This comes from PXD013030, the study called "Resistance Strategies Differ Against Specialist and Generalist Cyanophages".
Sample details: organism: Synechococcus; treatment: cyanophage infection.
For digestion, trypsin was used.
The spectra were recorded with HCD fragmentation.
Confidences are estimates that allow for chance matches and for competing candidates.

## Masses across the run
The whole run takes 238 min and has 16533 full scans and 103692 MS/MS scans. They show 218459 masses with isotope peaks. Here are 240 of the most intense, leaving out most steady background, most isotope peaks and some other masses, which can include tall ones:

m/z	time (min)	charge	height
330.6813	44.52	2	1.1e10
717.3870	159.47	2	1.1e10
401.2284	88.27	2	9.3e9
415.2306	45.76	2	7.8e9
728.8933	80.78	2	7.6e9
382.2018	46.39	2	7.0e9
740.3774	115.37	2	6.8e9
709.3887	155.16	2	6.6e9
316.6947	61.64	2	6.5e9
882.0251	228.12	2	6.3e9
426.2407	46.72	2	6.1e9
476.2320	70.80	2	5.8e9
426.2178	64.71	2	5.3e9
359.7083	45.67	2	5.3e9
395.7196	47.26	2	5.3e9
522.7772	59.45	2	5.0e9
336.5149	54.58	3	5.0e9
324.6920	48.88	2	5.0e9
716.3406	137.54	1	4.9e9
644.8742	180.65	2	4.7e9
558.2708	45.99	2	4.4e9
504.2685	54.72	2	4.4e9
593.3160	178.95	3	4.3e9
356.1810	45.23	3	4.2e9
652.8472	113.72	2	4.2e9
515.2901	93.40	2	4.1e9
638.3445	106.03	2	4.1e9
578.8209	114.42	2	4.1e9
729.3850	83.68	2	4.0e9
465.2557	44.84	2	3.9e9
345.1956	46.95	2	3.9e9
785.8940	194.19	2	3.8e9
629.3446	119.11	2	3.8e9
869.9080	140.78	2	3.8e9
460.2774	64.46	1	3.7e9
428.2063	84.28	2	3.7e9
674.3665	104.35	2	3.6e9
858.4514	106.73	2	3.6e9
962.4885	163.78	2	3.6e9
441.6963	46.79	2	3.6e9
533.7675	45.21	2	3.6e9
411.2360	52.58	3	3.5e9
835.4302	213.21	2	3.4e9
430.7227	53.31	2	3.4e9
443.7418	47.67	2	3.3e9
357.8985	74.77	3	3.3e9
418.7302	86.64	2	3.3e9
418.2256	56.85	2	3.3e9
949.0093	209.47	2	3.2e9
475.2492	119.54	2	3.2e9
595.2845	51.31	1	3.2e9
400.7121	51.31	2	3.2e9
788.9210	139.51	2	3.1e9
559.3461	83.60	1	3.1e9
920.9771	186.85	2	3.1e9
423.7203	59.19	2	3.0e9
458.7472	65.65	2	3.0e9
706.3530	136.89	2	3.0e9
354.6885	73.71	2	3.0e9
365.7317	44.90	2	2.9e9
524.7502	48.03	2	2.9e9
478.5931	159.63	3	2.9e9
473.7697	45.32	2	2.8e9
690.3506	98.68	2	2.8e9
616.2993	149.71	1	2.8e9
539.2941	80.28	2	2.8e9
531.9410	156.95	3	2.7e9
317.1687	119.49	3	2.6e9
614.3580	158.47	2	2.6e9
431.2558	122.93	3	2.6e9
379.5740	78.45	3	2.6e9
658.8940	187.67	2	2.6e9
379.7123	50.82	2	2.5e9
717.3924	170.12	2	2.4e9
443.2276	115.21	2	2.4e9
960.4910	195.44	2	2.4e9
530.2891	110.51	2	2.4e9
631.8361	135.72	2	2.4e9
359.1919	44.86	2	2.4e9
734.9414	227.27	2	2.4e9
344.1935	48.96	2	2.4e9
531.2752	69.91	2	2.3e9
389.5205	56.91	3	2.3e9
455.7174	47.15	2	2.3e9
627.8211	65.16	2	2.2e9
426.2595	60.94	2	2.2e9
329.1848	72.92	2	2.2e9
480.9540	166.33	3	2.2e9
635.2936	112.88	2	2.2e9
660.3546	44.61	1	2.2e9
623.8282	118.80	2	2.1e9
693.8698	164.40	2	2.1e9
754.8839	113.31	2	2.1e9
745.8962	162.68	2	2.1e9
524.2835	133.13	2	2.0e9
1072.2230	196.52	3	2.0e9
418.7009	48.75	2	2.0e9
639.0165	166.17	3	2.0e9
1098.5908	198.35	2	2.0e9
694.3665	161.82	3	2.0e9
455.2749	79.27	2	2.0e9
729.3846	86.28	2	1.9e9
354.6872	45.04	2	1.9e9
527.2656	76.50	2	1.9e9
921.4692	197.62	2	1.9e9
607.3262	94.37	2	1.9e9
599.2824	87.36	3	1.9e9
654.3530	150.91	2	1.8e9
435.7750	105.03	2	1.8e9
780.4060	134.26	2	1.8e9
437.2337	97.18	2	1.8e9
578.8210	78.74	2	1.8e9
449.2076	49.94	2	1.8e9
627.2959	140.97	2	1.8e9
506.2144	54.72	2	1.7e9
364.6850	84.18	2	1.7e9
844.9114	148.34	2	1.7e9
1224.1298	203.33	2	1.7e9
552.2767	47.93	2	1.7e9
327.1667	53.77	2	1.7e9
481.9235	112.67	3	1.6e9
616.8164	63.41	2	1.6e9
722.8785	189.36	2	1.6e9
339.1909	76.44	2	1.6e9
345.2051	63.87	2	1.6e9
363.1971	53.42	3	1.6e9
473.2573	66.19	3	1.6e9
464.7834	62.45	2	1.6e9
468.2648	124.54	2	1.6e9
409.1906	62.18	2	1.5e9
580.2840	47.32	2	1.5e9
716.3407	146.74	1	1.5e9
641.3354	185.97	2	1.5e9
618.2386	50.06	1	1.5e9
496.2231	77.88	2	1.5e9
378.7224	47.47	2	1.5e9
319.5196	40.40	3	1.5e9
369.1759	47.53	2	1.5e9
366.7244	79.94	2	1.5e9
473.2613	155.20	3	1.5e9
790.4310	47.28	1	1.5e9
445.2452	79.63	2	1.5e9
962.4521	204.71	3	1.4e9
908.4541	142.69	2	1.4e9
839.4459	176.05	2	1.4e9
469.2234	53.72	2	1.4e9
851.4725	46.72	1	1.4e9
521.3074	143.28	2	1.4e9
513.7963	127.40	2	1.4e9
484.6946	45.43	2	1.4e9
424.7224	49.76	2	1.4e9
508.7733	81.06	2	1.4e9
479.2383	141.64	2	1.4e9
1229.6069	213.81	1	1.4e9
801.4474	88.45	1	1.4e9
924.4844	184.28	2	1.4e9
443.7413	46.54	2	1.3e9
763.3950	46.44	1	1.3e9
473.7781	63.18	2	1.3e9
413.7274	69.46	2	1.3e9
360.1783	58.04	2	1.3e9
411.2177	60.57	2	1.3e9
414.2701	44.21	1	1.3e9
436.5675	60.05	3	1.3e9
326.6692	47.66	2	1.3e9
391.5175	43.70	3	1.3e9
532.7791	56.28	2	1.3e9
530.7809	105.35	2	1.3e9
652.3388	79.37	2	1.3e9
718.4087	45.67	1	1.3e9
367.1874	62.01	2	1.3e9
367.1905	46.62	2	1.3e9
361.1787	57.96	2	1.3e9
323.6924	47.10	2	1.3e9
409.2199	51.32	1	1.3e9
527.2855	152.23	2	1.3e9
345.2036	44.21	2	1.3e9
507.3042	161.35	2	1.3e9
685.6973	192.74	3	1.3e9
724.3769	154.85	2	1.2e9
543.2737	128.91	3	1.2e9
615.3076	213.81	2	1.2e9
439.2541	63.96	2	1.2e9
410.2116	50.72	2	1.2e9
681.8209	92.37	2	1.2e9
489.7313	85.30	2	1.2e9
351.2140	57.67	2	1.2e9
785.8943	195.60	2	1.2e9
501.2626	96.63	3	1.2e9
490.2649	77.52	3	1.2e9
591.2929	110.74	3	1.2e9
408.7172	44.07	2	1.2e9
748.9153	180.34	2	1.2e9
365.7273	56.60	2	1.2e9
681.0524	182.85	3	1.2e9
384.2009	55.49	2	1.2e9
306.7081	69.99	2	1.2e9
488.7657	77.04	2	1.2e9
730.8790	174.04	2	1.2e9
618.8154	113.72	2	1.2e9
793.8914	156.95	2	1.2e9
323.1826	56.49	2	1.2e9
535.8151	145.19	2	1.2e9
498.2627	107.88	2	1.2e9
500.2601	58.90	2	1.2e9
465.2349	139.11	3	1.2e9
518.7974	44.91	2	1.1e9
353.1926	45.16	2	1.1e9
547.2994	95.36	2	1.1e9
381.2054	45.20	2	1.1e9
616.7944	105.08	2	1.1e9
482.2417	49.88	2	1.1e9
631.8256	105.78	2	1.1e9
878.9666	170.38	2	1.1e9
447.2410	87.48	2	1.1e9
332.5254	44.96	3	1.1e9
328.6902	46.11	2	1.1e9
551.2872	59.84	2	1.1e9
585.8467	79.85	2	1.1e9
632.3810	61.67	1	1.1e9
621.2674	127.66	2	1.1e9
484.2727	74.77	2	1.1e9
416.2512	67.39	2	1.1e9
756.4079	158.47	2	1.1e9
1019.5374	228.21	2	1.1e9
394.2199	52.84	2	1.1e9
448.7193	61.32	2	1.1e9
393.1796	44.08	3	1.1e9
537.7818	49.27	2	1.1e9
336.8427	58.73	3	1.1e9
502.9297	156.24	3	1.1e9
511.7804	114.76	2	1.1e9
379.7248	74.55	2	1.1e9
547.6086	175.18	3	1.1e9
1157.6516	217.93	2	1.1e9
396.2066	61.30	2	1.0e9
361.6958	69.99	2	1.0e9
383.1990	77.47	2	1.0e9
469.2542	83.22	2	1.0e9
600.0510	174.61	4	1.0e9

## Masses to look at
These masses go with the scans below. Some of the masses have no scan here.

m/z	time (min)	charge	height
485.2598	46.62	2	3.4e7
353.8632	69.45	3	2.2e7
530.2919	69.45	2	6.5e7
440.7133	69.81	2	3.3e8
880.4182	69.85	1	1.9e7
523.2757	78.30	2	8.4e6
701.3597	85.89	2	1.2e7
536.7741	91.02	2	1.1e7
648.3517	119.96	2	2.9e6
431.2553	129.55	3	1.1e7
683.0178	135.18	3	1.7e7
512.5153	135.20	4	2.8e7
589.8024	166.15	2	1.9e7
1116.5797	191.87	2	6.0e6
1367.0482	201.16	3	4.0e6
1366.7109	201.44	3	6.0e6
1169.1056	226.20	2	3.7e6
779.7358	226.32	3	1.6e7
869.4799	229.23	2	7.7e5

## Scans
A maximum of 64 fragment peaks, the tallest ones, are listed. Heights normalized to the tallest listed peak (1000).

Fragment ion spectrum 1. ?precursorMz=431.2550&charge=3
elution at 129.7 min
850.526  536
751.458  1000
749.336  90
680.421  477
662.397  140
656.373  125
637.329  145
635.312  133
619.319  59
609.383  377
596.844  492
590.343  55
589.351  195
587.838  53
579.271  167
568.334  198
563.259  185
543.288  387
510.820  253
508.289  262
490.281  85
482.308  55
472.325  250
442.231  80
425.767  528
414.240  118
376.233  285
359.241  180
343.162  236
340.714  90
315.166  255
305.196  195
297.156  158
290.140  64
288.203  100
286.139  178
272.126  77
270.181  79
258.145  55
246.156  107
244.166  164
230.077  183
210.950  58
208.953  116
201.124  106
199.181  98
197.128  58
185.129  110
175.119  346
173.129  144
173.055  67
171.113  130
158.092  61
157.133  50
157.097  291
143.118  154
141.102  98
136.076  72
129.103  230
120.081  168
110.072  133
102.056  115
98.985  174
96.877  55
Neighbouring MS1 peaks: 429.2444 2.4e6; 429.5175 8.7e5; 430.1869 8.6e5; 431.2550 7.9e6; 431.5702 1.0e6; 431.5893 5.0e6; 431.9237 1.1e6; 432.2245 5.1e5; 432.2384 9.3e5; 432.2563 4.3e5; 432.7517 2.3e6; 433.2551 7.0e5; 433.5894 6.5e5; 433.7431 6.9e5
Peak labels: no ion series assigned
Proposed sequence: unassigned

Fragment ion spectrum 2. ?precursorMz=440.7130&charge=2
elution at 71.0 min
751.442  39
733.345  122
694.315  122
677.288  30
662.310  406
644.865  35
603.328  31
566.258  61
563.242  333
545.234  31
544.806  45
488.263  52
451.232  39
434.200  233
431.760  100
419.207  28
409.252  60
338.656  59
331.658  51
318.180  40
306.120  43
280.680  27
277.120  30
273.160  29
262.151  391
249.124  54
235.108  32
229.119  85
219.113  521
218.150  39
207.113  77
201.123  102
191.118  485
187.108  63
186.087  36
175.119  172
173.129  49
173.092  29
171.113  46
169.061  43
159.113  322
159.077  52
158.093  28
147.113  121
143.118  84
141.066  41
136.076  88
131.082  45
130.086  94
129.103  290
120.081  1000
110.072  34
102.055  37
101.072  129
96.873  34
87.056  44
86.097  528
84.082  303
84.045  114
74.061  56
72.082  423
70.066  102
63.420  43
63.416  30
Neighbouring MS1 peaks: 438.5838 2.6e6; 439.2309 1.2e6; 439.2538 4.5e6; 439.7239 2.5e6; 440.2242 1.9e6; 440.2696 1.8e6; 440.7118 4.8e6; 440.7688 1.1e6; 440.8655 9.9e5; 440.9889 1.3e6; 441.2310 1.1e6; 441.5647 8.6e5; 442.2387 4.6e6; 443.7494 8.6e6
Peak labels:
y1+ +R: 175.119
y3+ +FE: 451.232
y4+ +D: 566.258
y5+ +Q: 694.315
b2+ +SV: 187.108
y1-NH3+: 158.093
y3-NH3+: 434.200
y5-NH3+: 677.288
y5-H2O++: 338.656
a2+: 159.113
immonium V: 72.082
immonium E-H2O: 84.045
immonium Q: 101.072
immonium E: 102.055
immonium F: 120.081
Proposed sequence: SVQDFER
Probability: 0.95

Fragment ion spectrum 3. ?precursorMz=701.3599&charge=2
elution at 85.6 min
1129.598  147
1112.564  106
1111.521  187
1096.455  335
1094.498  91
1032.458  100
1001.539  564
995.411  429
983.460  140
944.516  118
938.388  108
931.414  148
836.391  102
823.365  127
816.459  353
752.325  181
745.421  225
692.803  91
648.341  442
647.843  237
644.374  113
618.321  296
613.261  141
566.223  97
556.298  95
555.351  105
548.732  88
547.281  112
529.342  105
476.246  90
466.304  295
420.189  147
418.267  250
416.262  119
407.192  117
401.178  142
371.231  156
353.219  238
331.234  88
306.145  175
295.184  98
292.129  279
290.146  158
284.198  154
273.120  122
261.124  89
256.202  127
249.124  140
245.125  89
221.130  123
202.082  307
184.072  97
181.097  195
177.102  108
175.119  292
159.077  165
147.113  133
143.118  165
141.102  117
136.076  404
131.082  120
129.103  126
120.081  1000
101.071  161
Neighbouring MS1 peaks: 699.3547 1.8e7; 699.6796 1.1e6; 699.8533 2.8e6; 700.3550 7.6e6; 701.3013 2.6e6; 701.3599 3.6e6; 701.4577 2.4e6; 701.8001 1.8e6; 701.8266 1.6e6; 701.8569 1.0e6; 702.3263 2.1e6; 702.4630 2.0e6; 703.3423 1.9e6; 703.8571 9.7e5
Peak labels:
y1+ +R: 175.119
y3+ +QI: 416.262
y4+ +I: 529.342
y5+ +D: 644.374
y6+ +T: 745.421
y7+ +A: 816.459
y8+ +Q: 944.516
y9+ +G: 1001.539
y10+ +Q: 1129.598
b2+ +(cam)-SG: 202.082
b3+ +A: 273.120
b4+ +Q: 401.178
y10-NH3+: 1112.564
y10-H2O++: 556.298
b2-H2O+: 184.072
a3+: 245.125
immonium Q: 101.071
Proposed sequence: (cam)-SGAQGQATDIQIR
Probability: 0.70

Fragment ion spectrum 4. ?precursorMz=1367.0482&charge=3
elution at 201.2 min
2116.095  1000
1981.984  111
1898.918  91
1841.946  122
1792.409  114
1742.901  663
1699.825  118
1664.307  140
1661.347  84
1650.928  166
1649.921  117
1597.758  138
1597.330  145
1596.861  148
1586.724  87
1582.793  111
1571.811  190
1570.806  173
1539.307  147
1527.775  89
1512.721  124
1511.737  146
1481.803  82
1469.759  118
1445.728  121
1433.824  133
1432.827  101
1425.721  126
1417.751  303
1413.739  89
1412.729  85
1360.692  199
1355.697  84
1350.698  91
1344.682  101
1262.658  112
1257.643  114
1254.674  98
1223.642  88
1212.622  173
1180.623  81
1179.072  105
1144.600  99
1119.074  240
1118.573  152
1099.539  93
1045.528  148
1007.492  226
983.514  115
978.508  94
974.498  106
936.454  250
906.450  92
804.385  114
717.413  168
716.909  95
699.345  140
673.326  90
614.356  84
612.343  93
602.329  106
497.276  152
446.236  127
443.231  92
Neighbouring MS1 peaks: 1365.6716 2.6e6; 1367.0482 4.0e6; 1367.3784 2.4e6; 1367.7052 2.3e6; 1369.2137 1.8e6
Peak labels:
y5+: 602.329
y7+ +SD: 804.385
y9+ +GI: 974.498
y10+ +A: 1045.528
y11+ +V: 1144.600
y13+ +AE: 1344.682
y14+ +T: 1445.728
y15+ +H: 1582.793
y18+ +STQ: 1898.918
y27++: 1417.751
y28++ +K: 1481.803
y29++ +D: 1539.307
y31++ +EN(deam): 1661.347
y32++ +Y: 1742.901
y33++ +V: 1792.409
y34++ +V: 1841.946
b6+: 614.356
b8+ +YE: 906.450
y6-H2O+: 699.345
b5-H2O+: 497.276
b18-H2O++: 978.508
prec-H2O+++: 1360.692
Proposed sequence: TQVSVVYEN(deam)DKPVAIDTILISTQHTAEVAGISDEQGIR isolated at M+1
Probability: 0.90

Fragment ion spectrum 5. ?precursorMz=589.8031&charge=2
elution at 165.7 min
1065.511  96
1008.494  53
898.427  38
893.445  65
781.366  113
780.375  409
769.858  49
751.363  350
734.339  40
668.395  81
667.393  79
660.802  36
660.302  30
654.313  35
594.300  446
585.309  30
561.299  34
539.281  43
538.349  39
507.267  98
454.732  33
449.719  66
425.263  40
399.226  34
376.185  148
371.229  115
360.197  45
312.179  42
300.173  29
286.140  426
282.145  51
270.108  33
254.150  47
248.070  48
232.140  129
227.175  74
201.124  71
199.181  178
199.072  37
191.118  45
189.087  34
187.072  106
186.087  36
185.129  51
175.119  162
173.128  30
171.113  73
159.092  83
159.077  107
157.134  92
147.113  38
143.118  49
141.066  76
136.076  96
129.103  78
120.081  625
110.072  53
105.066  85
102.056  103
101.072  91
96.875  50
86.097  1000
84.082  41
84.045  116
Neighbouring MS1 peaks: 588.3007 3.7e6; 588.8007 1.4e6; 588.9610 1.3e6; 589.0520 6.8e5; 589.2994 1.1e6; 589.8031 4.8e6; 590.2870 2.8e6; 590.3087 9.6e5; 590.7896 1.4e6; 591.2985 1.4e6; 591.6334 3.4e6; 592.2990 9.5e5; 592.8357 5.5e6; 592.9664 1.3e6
Peak labels:
y1+ +R: 175.119
y2+ +G: 232.140
y3+ +Q: 360.197
y4+ +F: 507.267
y5+ +S: 594.300
y6+ +W: 780.375
y8+ +DL: 1008.494
y9+ +G: 1065.511
b2+ +LG: 171.113
b3+ +D: 286.140
b4+ +L: 399.226
b5+ +W: 585.309
a2+: 143.118
a4+: 371.229
int QG: 186.087
int LW: 300.173
immonium Q-NH3: 84.045
immonium L/I: 86.097
immonium Q: 101.072
immonium F: 120.081
immonium W: 159.092
Proposed sequence: LGDLWSFQGR
Probability: 0.99

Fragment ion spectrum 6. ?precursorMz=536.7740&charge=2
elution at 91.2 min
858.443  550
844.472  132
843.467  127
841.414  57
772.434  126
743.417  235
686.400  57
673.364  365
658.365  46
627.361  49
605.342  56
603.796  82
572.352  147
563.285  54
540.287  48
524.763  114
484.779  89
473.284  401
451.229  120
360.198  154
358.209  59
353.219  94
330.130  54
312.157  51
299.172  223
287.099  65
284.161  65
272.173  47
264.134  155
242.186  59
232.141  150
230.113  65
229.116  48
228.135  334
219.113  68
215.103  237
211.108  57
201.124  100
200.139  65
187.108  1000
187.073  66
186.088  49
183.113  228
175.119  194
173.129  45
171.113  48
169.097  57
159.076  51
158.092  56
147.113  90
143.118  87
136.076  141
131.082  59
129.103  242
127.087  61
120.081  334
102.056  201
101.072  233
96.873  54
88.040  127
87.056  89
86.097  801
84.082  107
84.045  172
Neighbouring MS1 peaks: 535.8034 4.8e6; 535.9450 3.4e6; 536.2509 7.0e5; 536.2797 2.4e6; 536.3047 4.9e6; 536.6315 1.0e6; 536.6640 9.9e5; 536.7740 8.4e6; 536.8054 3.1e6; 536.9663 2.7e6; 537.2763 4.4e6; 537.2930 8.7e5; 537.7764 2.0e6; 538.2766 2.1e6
Peak labels:
y1+ +R: 175.119
y2+ +G: 232.141
y3+ +Q: 360.198
y4+ +L: 473.284
y5+ +V: 572.352
y6+ +N: 686.400
y7+ +G: 743.417
y8+ +D: 858.443
b2+ +DV: 215.103
b3+ +D: 330.130
b8+: 841.414
y1-NH3+: 158.092
a1+: 88.040
a2+: 187.108
int QG: 186.088
int DGN: 287.099
immonium Q-NH3: 84.045
immonium L/I: 86.097
immonium N: 87.056
immonium Q: 101.072
Proposed sequence: DVDGNVLQGR
Probability: 0.99
Further peaks fit a co-eluting peptide: LNAVGAQLER, 2+, precursor 535.80. Ions: b2+ 228.135, b3+ 299.172, y6+ 673.364, y7+ 772.434, y8+ 843.467

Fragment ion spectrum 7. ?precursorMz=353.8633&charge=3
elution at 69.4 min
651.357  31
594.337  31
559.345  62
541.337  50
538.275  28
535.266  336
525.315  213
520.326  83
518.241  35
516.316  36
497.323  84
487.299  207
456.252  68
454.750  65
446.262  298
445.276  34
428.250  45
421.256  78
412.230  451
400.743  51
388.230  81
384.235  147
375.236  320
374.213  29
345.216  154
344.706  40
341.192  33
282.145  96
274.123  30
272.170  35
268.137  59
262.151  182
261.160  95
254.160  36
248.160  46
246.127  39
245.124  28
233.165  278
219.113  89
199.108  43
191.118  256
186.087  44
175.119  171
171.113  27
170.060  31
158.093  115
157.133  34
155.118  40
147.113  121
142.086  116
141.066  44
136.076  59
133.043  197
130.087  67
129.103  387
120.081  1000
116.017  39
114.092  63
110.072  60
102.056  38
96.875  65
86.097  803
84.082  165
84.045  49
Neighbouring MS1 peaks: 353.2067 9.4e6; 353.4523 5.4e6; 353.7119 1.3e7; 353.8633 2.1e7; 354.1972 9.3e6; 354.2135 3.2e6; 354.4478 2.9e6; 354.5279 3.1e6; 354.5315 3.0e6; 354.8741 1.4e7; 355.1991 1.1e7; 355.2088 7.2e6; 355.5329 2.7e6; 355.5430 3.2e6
Peak labels:
y1+ +R: 175.119
y2+ +S: 262.151
y3+ +L: 375.236
y4+ +C(cam): 535.266
y4++: 268.137
b2+ +RP: 254.160
b3+ +S: 341.192
b4+ +A: 412.230
b5+ +L: 525.315
y1-NH3+: 158.093
y2-NH3+: 245.124
y4-NH3+: 518.241
a4+: 384.235
a5+: 497.323
immonium L/I: 86.097
immonium C(cam): 133.043
Proposed sequence: RPSALC(cam)LSR
Probability: 0.99

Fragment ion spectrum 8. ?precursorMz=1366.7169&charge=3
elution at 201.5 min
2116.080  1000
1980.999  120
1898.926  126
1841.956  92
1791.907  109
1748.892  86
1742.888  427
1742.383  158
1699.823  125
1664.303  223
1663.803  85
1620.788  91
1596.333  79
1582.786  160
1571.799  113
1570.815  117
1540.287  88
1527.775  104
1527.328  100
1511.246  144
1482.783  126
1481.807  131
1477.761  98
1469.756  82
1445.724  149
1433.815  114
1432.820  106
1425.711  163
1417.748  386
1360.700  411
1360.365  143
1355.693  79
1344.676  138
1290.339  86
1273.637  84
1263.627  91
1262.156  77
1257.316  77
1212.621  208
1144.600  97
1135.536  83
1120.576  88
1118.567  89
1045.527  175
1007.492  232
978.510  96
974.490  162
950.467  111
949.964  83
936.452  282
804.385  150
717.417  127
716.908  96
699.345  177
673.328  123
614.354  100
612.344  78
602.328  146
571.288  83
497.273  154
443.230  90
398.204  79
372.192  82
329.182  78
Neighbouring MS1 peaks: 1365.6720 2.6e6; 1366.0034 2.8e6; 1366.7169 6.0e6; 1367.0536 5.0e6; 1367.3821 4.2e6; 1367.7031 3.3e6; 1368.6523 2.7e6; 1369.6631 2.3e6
Peak labels:
y5+: 602.328
y7+ +SD: 804.385
y9+ +GI: 974.490
y10+ +A: 1045.527
y11+ +V: 1144.600
y12+ +E: 1273.637
y13+ +A: 1344.676
y14+ +T: 1445.724
y15+ +H: 1582.786
y18+ +STQ: 1898.926
y18++: 949.964
y27++: 1417.748
y28++ +K: 1481.807
y30++ +ND: 1596.333
y32++ +YE: 1742.383
y33++ +V: 1791.907
b3+ +TQV: 329.182
b6+ +SVV: 614.354
b10+: 1135.536
b11+ +K: 1263.627
y6-H2O+: 699.345
b4-H2O+: 398.204
b5-H2O+: 497.273
b18-NH3++: 978.510
prec-H2O+++: 1360.365
y18++ isotope: 950.467
prec-H2O+++ isotope: 1360.700
y32++ isotope: 1742.888
Proposed sequence: TQVSVVYENDKPVAIDTILISTQHTAEVAGISDEQGIR isolated at M+1
Probability: 0.90

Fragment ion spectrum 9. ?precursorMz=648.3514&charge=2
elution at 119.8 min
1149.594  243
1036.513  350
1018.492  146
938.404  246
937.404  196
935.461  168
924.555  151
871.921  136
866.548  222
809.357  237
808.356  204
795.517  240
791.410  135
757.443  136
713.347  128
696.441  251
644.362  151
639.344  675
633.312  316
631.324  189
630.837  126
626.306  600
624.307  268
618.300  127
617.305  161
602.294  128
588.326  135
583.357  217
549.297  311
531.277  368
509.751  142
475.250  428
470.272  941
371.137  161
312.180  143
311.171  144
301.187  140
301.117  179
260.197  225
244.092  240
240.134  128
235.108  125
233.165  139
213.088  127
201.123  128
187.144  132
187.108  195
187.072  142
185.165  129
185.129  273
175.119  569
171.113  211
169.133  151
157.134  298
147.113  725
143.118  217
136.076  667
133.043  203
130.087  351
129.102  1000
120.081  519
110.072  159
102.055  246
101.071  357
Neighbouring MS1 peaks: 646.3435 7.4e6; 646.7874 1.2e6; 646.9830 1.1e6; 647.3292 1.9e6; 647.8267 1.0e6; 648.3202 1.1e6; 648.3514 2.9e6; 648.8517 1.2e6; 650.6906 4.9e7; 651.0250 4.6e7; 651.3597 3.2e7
Peak labels:
y1+ +R: 175.119
y4+ +PPT: 470.272
y5+ +L: 583.357
y6+ +L: 696.441
y7+ +V: 795.517
y8+ +E: 924.555
b3+ +GDQ: 301.117
b7+: 713.347
prec-H2O++: 639.344
immonium Q: 101.071
immonium E: 102.055
Proposed sequence: GDQAEVLLPPTR
Probability: 0.95

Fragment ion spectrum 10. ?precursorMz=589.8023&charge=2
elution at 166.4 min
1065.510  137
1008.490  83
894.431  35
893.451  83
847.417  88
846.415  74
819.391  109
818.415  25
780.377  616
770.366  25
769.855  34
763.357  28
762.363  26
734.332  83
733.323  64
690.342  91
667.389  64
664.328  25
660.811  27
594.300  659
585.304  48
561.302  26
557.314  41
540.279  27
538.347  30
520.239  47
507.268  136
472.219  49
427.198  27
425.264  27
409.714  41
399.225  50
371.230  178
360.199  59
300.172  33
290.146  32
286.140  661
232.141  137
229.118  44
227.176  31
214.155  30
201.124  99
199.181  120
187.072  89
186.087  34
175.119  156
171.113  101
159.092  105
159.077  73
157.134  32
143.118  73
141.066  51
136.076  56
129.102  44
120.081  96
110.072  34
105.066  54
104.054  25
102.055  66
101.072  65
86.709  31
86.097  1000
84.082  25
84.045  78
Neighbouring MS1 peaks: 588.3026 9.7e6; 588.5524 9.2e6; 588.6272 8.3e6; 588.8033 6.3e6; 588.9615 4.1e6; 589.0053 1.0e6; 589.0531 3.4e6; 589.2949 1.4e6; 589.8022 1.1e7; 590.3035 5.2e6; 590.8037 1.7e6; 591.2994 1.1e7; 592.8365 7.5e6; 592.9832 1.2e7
Same precursor as scan 5. The peaks in common include that scan's y1+, y2+, y3+, y4+, y5+, y6+, y8+ and y9+.
Peak labels:
y1+ +R: 175.119
y2+ +G: 232.141
y3+ +Q: 360.199
y4+ +F: 507.268
y5+ +S: 594.300
y6+ +W: 780.377
y8+ +DL: 1008.490
y9+ +G: 1065.510
b2+ +LG: 171.113
b3+ +D: 286.140
b4+ +L: 399.225
b5+ +W: 585.304
y6-H2O+: 762.363
y6-NH3+: 763.357
a2+: 143.118
a4+: 371.230
int QG: 186.087
int DL-CO: 201.124
int DL: 229.118
int LW: 300.172
int GDLW: 472.219
immonium Q-NH3: 84.045
immonium L/I: 86.097
immonium Q: 101.072
immonium F: 120.081
immonium W: 159.092
Proposed sequence: LGDLWSFQGR
Probability: 0.99
Further peaks fit a co-eluting peptide: AERFDNLVEGLTEDR, 3+, precursor 588.63. Ions: y2+ 290.146, y4+ 520.239, y6+ 690.342, b6+ 733.323, b7+ 846.415

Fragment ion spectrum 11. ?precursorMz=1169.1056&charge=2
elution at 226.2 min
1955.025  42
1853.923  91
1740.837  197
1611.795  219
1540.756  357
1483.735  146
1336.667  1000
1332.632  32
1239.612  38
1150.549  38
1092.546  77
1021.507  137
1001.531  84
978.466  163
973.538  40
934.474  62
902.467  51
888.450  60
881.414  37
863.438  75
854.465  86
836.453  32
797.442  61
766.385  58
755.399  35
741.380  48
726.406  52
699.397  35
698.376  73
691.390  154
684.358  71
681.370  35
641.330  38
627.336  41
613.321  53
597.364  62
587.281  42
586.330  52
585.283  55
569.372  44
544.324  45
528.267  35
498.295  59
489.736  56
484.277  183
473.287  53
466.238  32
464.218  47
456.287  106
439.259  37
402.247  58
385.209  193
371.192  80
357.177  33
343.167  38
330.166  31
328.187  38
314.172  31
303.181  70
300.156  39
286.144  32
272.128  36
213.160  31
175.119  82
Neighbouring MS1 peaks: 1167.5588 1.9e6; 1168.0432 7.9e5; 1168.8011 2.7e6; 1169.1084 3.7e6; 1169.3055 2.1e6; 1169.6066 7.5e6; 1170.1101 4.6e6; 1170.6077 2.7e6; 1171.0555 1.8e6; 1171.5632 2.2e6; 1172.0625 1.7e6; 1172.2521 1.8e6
Peak labels:
y1+ +R: 175.119
y2+ +Q: 303.181
y3+ +V: 402.247
y4+ +A: 473.287
y5+ +A: 544.324
y6+ +F: 691.390
y8+ +GD: 863.438
y9+ +A: 934.474
y10+ +S: 1021.507
y11+ +A: 1092.546
y12+ +F: 1239.612
y13+ +P: 1336.667
y14+ +F: 1483.735
y15+ +G: 1540.756
y16+ +A: 1611.795
y17+ +E: 1740.837
y18+ +I: 1853.923
b4+: 385.209
b5+ +V: 484.277
b6+ +I: 597.364
b7+ +E: 726.406
b8+ +A: 797.442
b9+ +G: 854.465
b10+ +F: 1001.531
b9-H2O+: 836.453
a10+: 973.538
int VI: 213.160
int VDV: 314.172
int DVI: 328.187
int GVDV: 371.192
Proposed sequence: LGVDVIEAGFPFASAGDFAAVQR
Probability: 0.90

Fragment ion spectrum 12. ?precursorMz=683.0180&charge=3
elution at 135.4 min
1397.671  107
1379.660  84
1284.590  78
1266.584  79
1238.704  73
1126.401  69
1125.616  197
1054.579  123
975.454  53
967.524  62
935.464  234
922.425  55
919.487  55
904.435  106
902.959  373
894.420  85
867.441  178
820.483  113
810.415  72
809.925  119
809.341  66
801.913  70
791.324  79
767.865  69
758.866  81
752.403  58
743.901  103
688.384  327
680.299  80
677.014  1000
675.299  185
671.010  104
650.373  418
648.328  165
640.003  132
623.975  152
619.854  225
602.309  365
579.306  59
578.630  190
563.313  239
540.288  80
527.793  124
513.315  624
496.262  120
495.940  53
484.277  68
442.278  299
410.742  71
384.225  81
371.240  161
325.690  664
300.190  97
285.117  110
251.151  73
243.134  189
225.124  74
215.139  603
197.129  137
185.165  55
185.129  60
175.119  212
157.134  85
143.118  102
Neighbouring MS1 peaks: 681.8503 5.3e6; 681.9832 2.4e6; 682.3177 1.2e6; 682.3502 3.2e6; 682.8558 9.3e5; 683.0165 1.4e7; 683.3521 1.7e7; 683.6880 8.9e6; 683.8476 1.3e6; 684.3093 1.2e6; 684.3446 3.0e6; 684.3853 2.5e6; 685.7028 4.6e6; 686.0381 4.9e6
Peak labels:
y1+ +R: 175.119
y3+ +PV: 371.240
y4+ +A: 442.278
y5+ +A: 513.315
y6+ +H: 650.373
y6++: 325.690
y8+ +GI: 820.483
y8++: 410.742
y9++ +F: 484.277
y10+ +S: 1054.579
y10++: 527.793
y11+ +A: 1125.616
y11++: 563.313
y12+ +L: 1238.704
y12++: 619.854
y13++ +H: 688.384
y15++ +DQ: 809.925
y16++ +D: 867.441
y16+++: 578.630
y17++ +A: 902.959
y17+++: 602.309
y18+++ +L: 640.003
b2+ +EL: 243.134
b7+: 809.341
b8+ +L: 922.425
b12+: 1284.590
b13+ +I: 1397.671
b14++ +H: 767.865
y14-NH3++: 743.901
b2-H2O+: 225.124
b9-H2O+: 975.454
b12-H2O+: 1266.584
b13-H2O+: 1379.660
b14-H2O++: 758.866
a2+: 215.139
prec-H2O+++: 677.014
int LA-CO: 157.134
int LA: 185.129
int PV: 197.129
int HL: 251.151
Proposed sequence: ELADDQHLASFGIHAAPVR
Probability: 0.99

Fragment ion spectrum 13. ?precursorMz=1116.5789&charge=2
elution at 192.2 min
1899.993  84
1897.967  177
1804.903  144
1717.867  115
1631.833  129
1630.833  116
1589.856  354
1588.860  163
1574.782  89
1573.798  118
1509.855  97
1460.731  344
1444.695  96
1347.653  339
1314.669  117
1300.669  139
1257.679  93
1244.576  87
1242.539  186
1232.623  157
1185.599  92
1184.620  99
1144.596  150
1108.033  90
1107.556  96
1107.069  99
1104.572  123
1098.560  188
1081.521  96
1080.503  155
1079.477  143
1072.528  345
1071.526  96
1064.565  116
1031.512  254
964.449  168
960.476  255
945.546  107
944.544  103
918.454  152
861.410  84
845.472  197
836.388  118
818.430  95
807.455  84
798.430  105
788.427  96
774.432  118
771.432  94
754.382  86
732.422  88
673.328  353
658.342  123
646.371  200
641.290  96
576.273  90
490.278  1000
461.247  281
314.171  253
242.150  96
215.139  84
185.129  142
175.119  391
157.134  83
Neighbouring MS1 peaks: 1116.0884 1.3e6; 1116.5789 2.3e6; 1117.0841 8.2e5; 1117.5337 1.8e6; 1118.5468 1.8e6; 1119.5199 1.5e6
Peak labels:
y1+ +R: 175.119
y4+ +PFA: 490.278
y6+ +GV: 646.371
y7+ +Q: 774.432
y8+ +A: 845.472
y9+ +V: 944.544
y10+ +C(cam): 1104.572
y11+ +Q: 1232.623
y12+ +D: 1347.653
y13+ +I: 1460.731
y14+ +I: 1573.798
y15+ +G: 1630.833
y16+ +S: 1717.867
y17+ +S: 1804.903
b2+ +LA: 185.129
b3+ +E: 314.171
b7+: 658.342
b8+ +I: 771.432
y18-H2O+: 1899.993
a2+: 157.134
prec-H2O++: 1107.069
prec-NH3++: 1107.556
y9+ isotope: 945.546
y15+ isotope: 1631.833
Proposed sequence: LAEISSGIIDQC(cam)VAQGVPFAR isolated at M+1
Probability: 0.99

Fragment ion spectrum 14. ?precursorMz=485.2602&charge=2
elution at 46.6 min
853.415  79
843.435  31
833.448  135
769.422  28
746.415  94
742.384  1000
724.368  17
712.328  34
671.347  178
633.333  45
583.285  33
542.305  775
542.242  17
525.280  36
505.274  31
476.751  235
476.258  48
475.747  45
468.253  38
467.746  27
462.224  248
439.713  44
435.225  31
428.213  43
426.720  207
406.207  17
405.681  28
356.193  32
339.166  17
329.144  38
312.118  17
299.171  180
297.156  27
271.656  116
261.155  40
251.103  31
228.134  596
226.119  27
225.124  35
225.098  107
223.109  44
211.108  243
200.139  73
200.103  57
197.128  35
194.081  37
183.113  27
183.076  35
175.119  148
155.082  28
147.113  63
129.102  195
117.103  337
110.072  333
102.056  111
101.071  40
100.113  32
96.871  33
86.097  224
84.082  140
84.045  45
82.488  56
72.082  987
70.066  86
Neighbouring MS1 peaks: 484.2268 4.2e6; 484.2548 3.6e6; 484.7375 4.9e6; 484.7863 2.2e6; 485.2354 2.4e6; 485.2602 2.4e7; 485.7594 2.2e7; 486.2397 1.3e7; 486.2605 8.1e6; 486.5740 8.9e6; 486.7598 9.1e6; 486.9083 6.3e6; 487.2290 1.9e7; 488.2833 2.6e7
Peak labels:
y1+ +R: 175.119
y5+: 542.305
y5++: 271.656
y6+ +E: 671.347
y7+ +A: 742.384
b2+ +VQ: 228.134
b3+ +A: 299.171
b4+ +E: 428.213
b7+ +PAQ: 724.368
y5-NH3+: 525.280
y8-NH3+: 853.415
y8-H2O++: 426.720
b2-NH3+: 211.108
a2+: 200.139
prec-H2O++: 476.258
prec-NH3++: 476.751
int QA: 200.103
int PAQ: 297.156
int QAE: 329.144
immonium P: 70.066
immonium V: 72.082
immonium E-H2O: 84.045
immonium Q: 101.071
immonium E: 102.056
Proposed sequence: VQAEPAQAR
Probability: 0.99

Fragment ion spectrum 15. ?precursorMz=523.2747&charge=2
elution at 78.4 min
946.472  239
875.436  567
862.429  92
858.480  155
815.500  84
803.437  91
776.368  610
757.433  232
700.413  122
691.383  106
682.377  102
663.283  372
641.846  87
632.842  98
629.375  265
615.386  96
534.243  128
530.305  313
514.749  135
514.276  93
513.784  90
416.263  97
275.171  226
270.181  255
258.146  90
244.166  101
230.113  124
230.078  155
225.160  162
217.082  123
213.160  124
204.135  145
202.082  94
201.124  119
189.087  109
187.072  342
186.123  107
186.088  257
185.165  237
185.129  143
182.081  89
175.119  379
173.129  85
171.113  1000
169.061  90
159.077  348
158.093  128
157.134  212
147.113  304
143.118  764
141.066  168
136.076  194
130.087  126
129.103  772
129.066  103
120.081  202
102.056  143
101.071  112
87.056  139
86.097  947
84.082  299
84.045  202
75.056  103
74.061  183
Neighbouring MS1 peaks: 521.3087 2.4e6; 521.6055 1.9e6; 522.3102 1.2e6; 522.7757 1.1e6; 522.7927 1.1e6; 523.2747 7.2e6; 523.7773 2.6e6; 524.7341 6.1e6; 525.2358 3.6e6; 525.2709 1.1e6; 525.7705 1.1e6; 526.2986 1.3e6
Peak labels:
y1+ +K: 147.113
y4+ +EEE: 534.243
y5+ +E: 663.283
y6+ +L: 776.368
y7+ +V: 875.436
y8+ +A: 946.472
b2+ +VA: 171.113
b3+ +V: 270.181
y1-H2O+: 129.103
y1-NH3+: 130.087
y2-H2O+: 258.146
a2+: 143.118
immonium E-H2O: 84.045
immonium K-NH3: 84.082
immonium L/I: 86.097
immonium E: 102.056
Proposed sequence: VAVLEEEEK
Probability: 0.99

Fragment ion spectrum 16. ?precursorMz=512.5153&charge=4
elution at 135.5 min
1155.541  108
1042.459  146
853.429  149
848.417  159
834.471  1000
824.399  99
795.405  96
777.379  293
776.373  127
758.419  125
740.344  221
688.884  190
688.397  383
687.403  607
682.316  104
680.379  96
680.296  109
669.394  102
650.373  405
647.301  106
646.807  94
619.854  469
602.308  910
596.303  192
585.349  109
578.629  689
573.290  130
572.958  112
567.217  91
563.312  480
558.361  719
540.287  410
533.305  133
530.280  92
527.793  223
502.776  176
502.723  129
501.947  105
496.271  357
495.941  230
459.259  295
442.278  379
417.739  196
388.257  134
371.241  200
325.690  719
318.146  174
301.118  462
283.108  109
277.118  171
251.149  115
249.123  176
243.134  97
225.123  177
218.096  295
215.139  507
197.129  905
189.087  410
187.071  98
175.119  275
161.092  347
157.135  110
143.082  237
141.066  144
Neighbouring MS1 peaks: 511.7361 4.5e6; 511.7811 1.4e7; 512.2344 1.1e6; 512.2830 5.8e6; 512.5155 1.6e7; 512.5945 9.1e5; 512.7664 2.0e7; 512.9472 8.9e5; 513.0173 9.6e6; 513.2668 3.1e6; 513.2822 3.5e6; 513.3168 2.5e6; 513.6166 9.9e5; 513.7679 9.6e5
The same neutral mass as scan 12, at another charge and at about the same time. The peaks in common include that scan's y4+, y6+, y6++, y10++, y11++, y12++, y16+++ and y17+++.
Peak labels:
y1+ +R: 175.119
y3+ +PV: 371.241
y4+ +A: 442.278
y6+ +HA: 650.373
y6++: 325.690
y10++: 527.793
y11++ +A: 563.312
y12++ +L: 619.854
y13+++ +H: 459.259
y14+++ +Q: 501.947
y15+++ +D: 540.287
y16+++ +D: 578.629
y17+++ +A: 602.308
b2+ +EL: 243.134
b2-H2O+: 225.123
a2+: 215.139
Proposed sequence: ELADDQHLASFGIHAAPVR
Probability: 0.99

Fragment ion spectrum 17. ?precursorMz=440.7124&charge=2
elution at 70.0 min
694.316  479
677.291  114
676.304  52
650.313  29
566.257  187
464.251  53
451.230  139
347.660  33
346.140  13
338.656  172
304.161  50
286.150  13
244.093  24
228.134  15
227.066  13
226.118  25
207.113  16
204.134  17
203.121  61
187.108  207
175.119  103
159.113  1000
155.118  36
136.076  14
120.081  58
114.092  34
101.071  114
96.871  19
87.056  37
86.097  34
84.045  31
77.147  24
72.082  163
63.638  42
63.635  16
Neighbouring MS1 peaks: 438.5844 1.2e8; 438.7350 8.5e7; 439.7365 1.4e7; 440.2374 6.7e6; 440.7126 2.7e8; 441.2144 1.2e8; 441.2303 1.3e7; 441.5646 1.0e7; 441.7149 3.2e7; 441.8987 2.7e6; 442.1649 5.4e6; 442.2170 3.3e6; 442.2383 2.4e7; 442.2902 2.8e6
Same precursor as scan 2. Recurring here: that scan's b2+, y1+, y3+, y4+ and y5+.
Peak labels:
y1+ +R: 175.119
y2+ +E: 304.161
y3+ +F: 451.230
y4+ +D: 566.257
y5+ +Q: 694.316
y5++: 347.660
b2+ +SV: 187.108
y2-H2O+: 286.150
y5-H2O+: 676.304
y5-NH3+: 677.291
y5-H2O++: 338.656
a2+: 159.113
int VQ: 228.134
int QD: 244.093
immonium V: 72.082
immonium E-H2O: 84.045
immonium Q: 101.071
immonium F: 120.081
Proposed sequence: SVQDFER
Probability: 0.99

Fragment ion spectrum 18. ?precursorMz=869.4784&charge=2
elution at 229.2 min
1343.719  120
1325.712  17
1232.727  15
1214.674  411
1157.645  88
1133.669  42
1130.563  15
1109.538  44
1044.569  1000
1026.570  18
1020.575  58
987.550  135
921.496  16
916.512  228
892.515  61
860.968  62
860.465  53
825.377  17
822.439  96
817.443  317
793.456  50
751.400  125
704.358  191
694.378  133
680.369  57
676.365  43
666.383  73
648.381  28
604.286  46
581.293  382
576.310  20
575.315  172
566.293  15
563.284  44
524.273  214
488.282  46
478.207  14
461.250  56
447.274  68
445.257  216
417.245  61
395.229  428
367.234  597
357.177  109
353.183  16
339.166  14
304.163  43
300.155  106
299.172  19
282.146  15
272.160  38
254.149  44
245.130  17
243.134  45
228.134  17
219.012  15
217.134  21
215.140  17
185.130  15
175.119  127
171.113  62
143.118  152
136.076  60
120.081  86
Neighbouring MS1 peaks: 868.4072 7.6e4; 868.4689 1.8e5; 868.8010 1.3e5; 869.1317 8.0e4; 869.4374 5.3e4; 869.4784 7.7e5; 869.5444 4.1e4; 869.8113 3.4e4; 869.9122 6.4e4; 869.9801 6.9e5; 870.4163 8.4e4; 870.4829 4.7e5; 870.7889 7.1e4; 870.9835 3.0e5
Peak labels:
y1+ +R: 175.119
y2+ +E: 304.163
y3+ +L: 417.245
y4+ +A: 488.282
y5+ +S: 575.315
y6+ +E: 704.358
y7+ +L: 817.443
y8+ +V: 916.512
y9+ +A: 987.550
y10+ +G: 1044.569
y11+ +I: 1157.645
y12+ +G: 1214.674
y13+ +E: 1343.719
b3+ +(pyro)-QLG: 282.146
b4+ +I: 395.229
b5+ +E: 524.273
b6+ +G: 581.293
b7+ +I: 694.378
b8+ +G: 751.400
b9+ +A: 822.439
y13-H2O+: 1325.712
b6-H2O+: 563.284
b7-H2O+: 676.365
a3+: 254.149
a4+: 367.234
a7+: 666.383
prec-H2O++: 860.465
prec-NH3++: 860.968
int LG-CO: 143.118
int LG: 171.113
int AL: 185.130
int IE-CO: 215.140
int GIG: 228.134
int IE: 243.134
int SAL: 272.160
int GIGA: 299.172
int GIE: 300.155
int GIEG: 357.177
Proposed sequence: (pyro)-QLGIEGIGAVLESALER
Probability: 0.99

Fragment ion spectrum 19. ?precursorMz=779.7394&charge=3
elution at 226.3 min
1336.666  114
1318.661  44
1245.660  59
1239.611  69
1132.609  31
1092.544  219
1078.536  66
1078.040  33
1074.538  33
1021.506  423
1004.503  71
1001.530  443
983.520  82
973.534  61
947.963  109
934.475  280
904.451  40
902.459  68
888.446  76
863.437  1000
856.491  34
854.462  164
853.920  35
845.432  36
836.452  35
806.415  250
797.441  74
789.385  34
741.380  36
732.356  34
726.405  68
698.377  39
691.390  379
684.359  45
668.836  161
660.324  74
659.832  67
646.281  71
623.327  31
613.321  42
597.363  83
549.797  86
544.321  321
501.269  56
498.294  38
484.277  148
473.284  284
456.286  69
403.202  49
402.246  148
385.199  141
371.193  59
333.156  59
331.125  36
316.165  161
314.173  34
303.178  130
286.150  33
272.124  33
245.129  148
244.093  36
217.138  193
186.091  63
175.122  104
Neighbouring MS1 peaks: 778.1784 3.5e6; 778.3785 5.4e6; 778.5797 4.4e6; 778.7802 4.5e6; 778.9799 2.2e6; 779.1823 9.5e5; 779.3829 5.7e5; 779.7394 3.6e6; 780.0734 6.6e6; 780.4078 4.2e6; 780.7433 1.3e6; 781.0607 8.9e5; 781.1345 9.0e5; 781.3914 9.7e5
Same neutral mass as scan 11, at another charge and at about the same time. Recurring here: scan 11's y5+, y6+, y8+, y9+, y10+, y11+, y12+ and y13+.
Peak labels:
y2+ +QR: 303.178
y3+ +V: 402.246
y4+ +A: 473.284
y5+ +A: 544.321
y6+ +F: 691.390
y7+ +D: 806.415
y8+ +G: 863.437
y9+ +A: 934.475
y10+ +S: 1021.506
y11+ +A: 1092.544
y12+ +F: 1239.611
y13+ +P: 1336.666
y13++: 668.836
b5+: 484.277
b6+ +I: 597.363
b7+ +E: 726.405
b8+ +A: 797.441
b9+ +G: 854.462
b10+ +F: 1001.530
b12+ +PF: 1245.660
y2-NH3+: 286.150
y7-NH3+: 789.385
y8-H2O+: 845.432
y11-H2O+: 1074.538
y13-H2O+: 1318.661
y13-H2O++: 659.832
y13-NH3++: 660.324
b9-H2O+: 836.452
b10-H2O+: 983.520
a10+: 973.534
int AGD: 244.093
int FP: 245.129
int GVD: 272.124
int VDV: 314.173
int PFA: 316.165
int SAGD: 331.125
int GVDV: 371.193
Proposed sequence: LGVDVIEAGFPFASAGDFAAVQR
Probability: 0.99

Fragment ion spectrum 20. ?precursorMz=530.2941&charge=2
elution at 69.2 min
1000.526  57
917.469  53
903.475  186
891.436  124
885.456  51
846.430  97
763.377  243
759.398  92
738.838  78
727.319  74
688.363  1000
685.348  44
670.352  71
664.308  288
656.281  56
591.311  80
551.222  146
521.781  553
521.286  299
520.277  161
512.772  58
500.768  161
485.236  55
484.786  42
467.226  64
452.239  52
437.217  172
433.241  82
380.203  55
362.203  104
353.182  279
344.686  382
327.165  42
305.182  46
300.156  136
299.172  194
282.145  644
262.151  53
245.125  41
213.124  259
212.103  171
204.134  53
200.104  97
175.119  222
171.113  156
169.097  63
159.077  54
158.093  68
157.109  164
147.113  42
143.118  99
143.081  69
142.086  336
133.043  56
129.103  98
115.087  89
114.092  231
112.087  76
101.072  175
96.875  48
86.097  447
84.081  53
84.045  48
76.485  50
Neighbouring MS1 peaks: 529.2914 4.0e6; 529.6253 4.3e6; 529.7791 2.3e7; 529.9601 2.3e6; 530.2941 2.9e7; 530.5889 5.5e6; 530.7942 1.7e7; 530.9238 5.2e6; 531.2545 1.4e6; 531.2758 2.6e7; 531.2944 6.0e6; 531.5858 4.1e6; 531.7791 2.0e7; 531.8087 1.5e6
Peak labels:
y1+ +R: 175.119
y2+ +S: 262.151
y8+: 903.475
y8++: 452.239
b6+: 685.348
b8+ +LS: 885.456
y1-H2O+: 157.109
y1-NH3+: 158.093
y2-NH3+: 245.125
prec-H2O++: 521.286
prec-NH3++: 521.781
immonium L/I: 86.097
immonium R-NH3: 112.087
immonium C(cam): 133.043
Proposed sequence: RPSALC(cam)LSR
Probability: 0.90
Further peaks fit a co-eluting peptide: VAQVLC(cam)ESR, 2+, precursor 531.28. Ions: b2+ 171.113, b3+ 299.172, y4+ 551.222, y5+ 664.308, y6+ 763.377, y7+ 891.436

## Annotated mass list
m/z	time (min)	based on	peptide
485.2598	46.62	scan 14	VQAEPAQAR
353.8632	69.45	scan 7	RPSALC(cam)LSR
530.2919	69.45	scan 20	RPSALC(cam)LSR
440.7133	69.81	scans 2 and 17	SVQDFER
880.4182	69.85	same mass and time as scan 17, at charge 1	SVQDFER
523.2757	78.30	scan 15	VAVLEEEEK
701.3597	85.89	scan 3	(cam)-SGAQGQATDIQIR (uncertain)
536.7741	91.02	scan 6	DVDGNVLQGR
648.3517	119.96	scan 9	GDQAEVLLPPTR
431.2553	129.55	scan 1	unlabelled
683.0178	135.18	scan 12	ELADDQHLASFGIHAAPVR
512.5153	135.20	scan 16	ELADDQHLASFGIHAAPVR
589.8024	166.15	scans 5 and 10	LGDLWSFQGR
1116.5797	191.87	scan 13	LAEISSGIIDQC(cam)VAQGVPFAR isolated at M+1
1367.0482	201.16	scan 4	TQVSVVYEN(deam)DKPVAIDTILISTQHTAEVAGISDEQGIR isolated at M+1
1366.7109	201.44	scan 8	TQVSVVYENDKPVAIDTILISTQHTAEVAGISDEQGIR isolated at M+1
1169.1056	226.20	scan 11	LGVDVIEAGFPFASAGDFAAVQR
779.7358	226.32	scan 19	LGVDVIEAGFPFASAGDFAAVQR
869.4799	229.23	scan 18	(pyro)-QLGIEGIGAVLESALER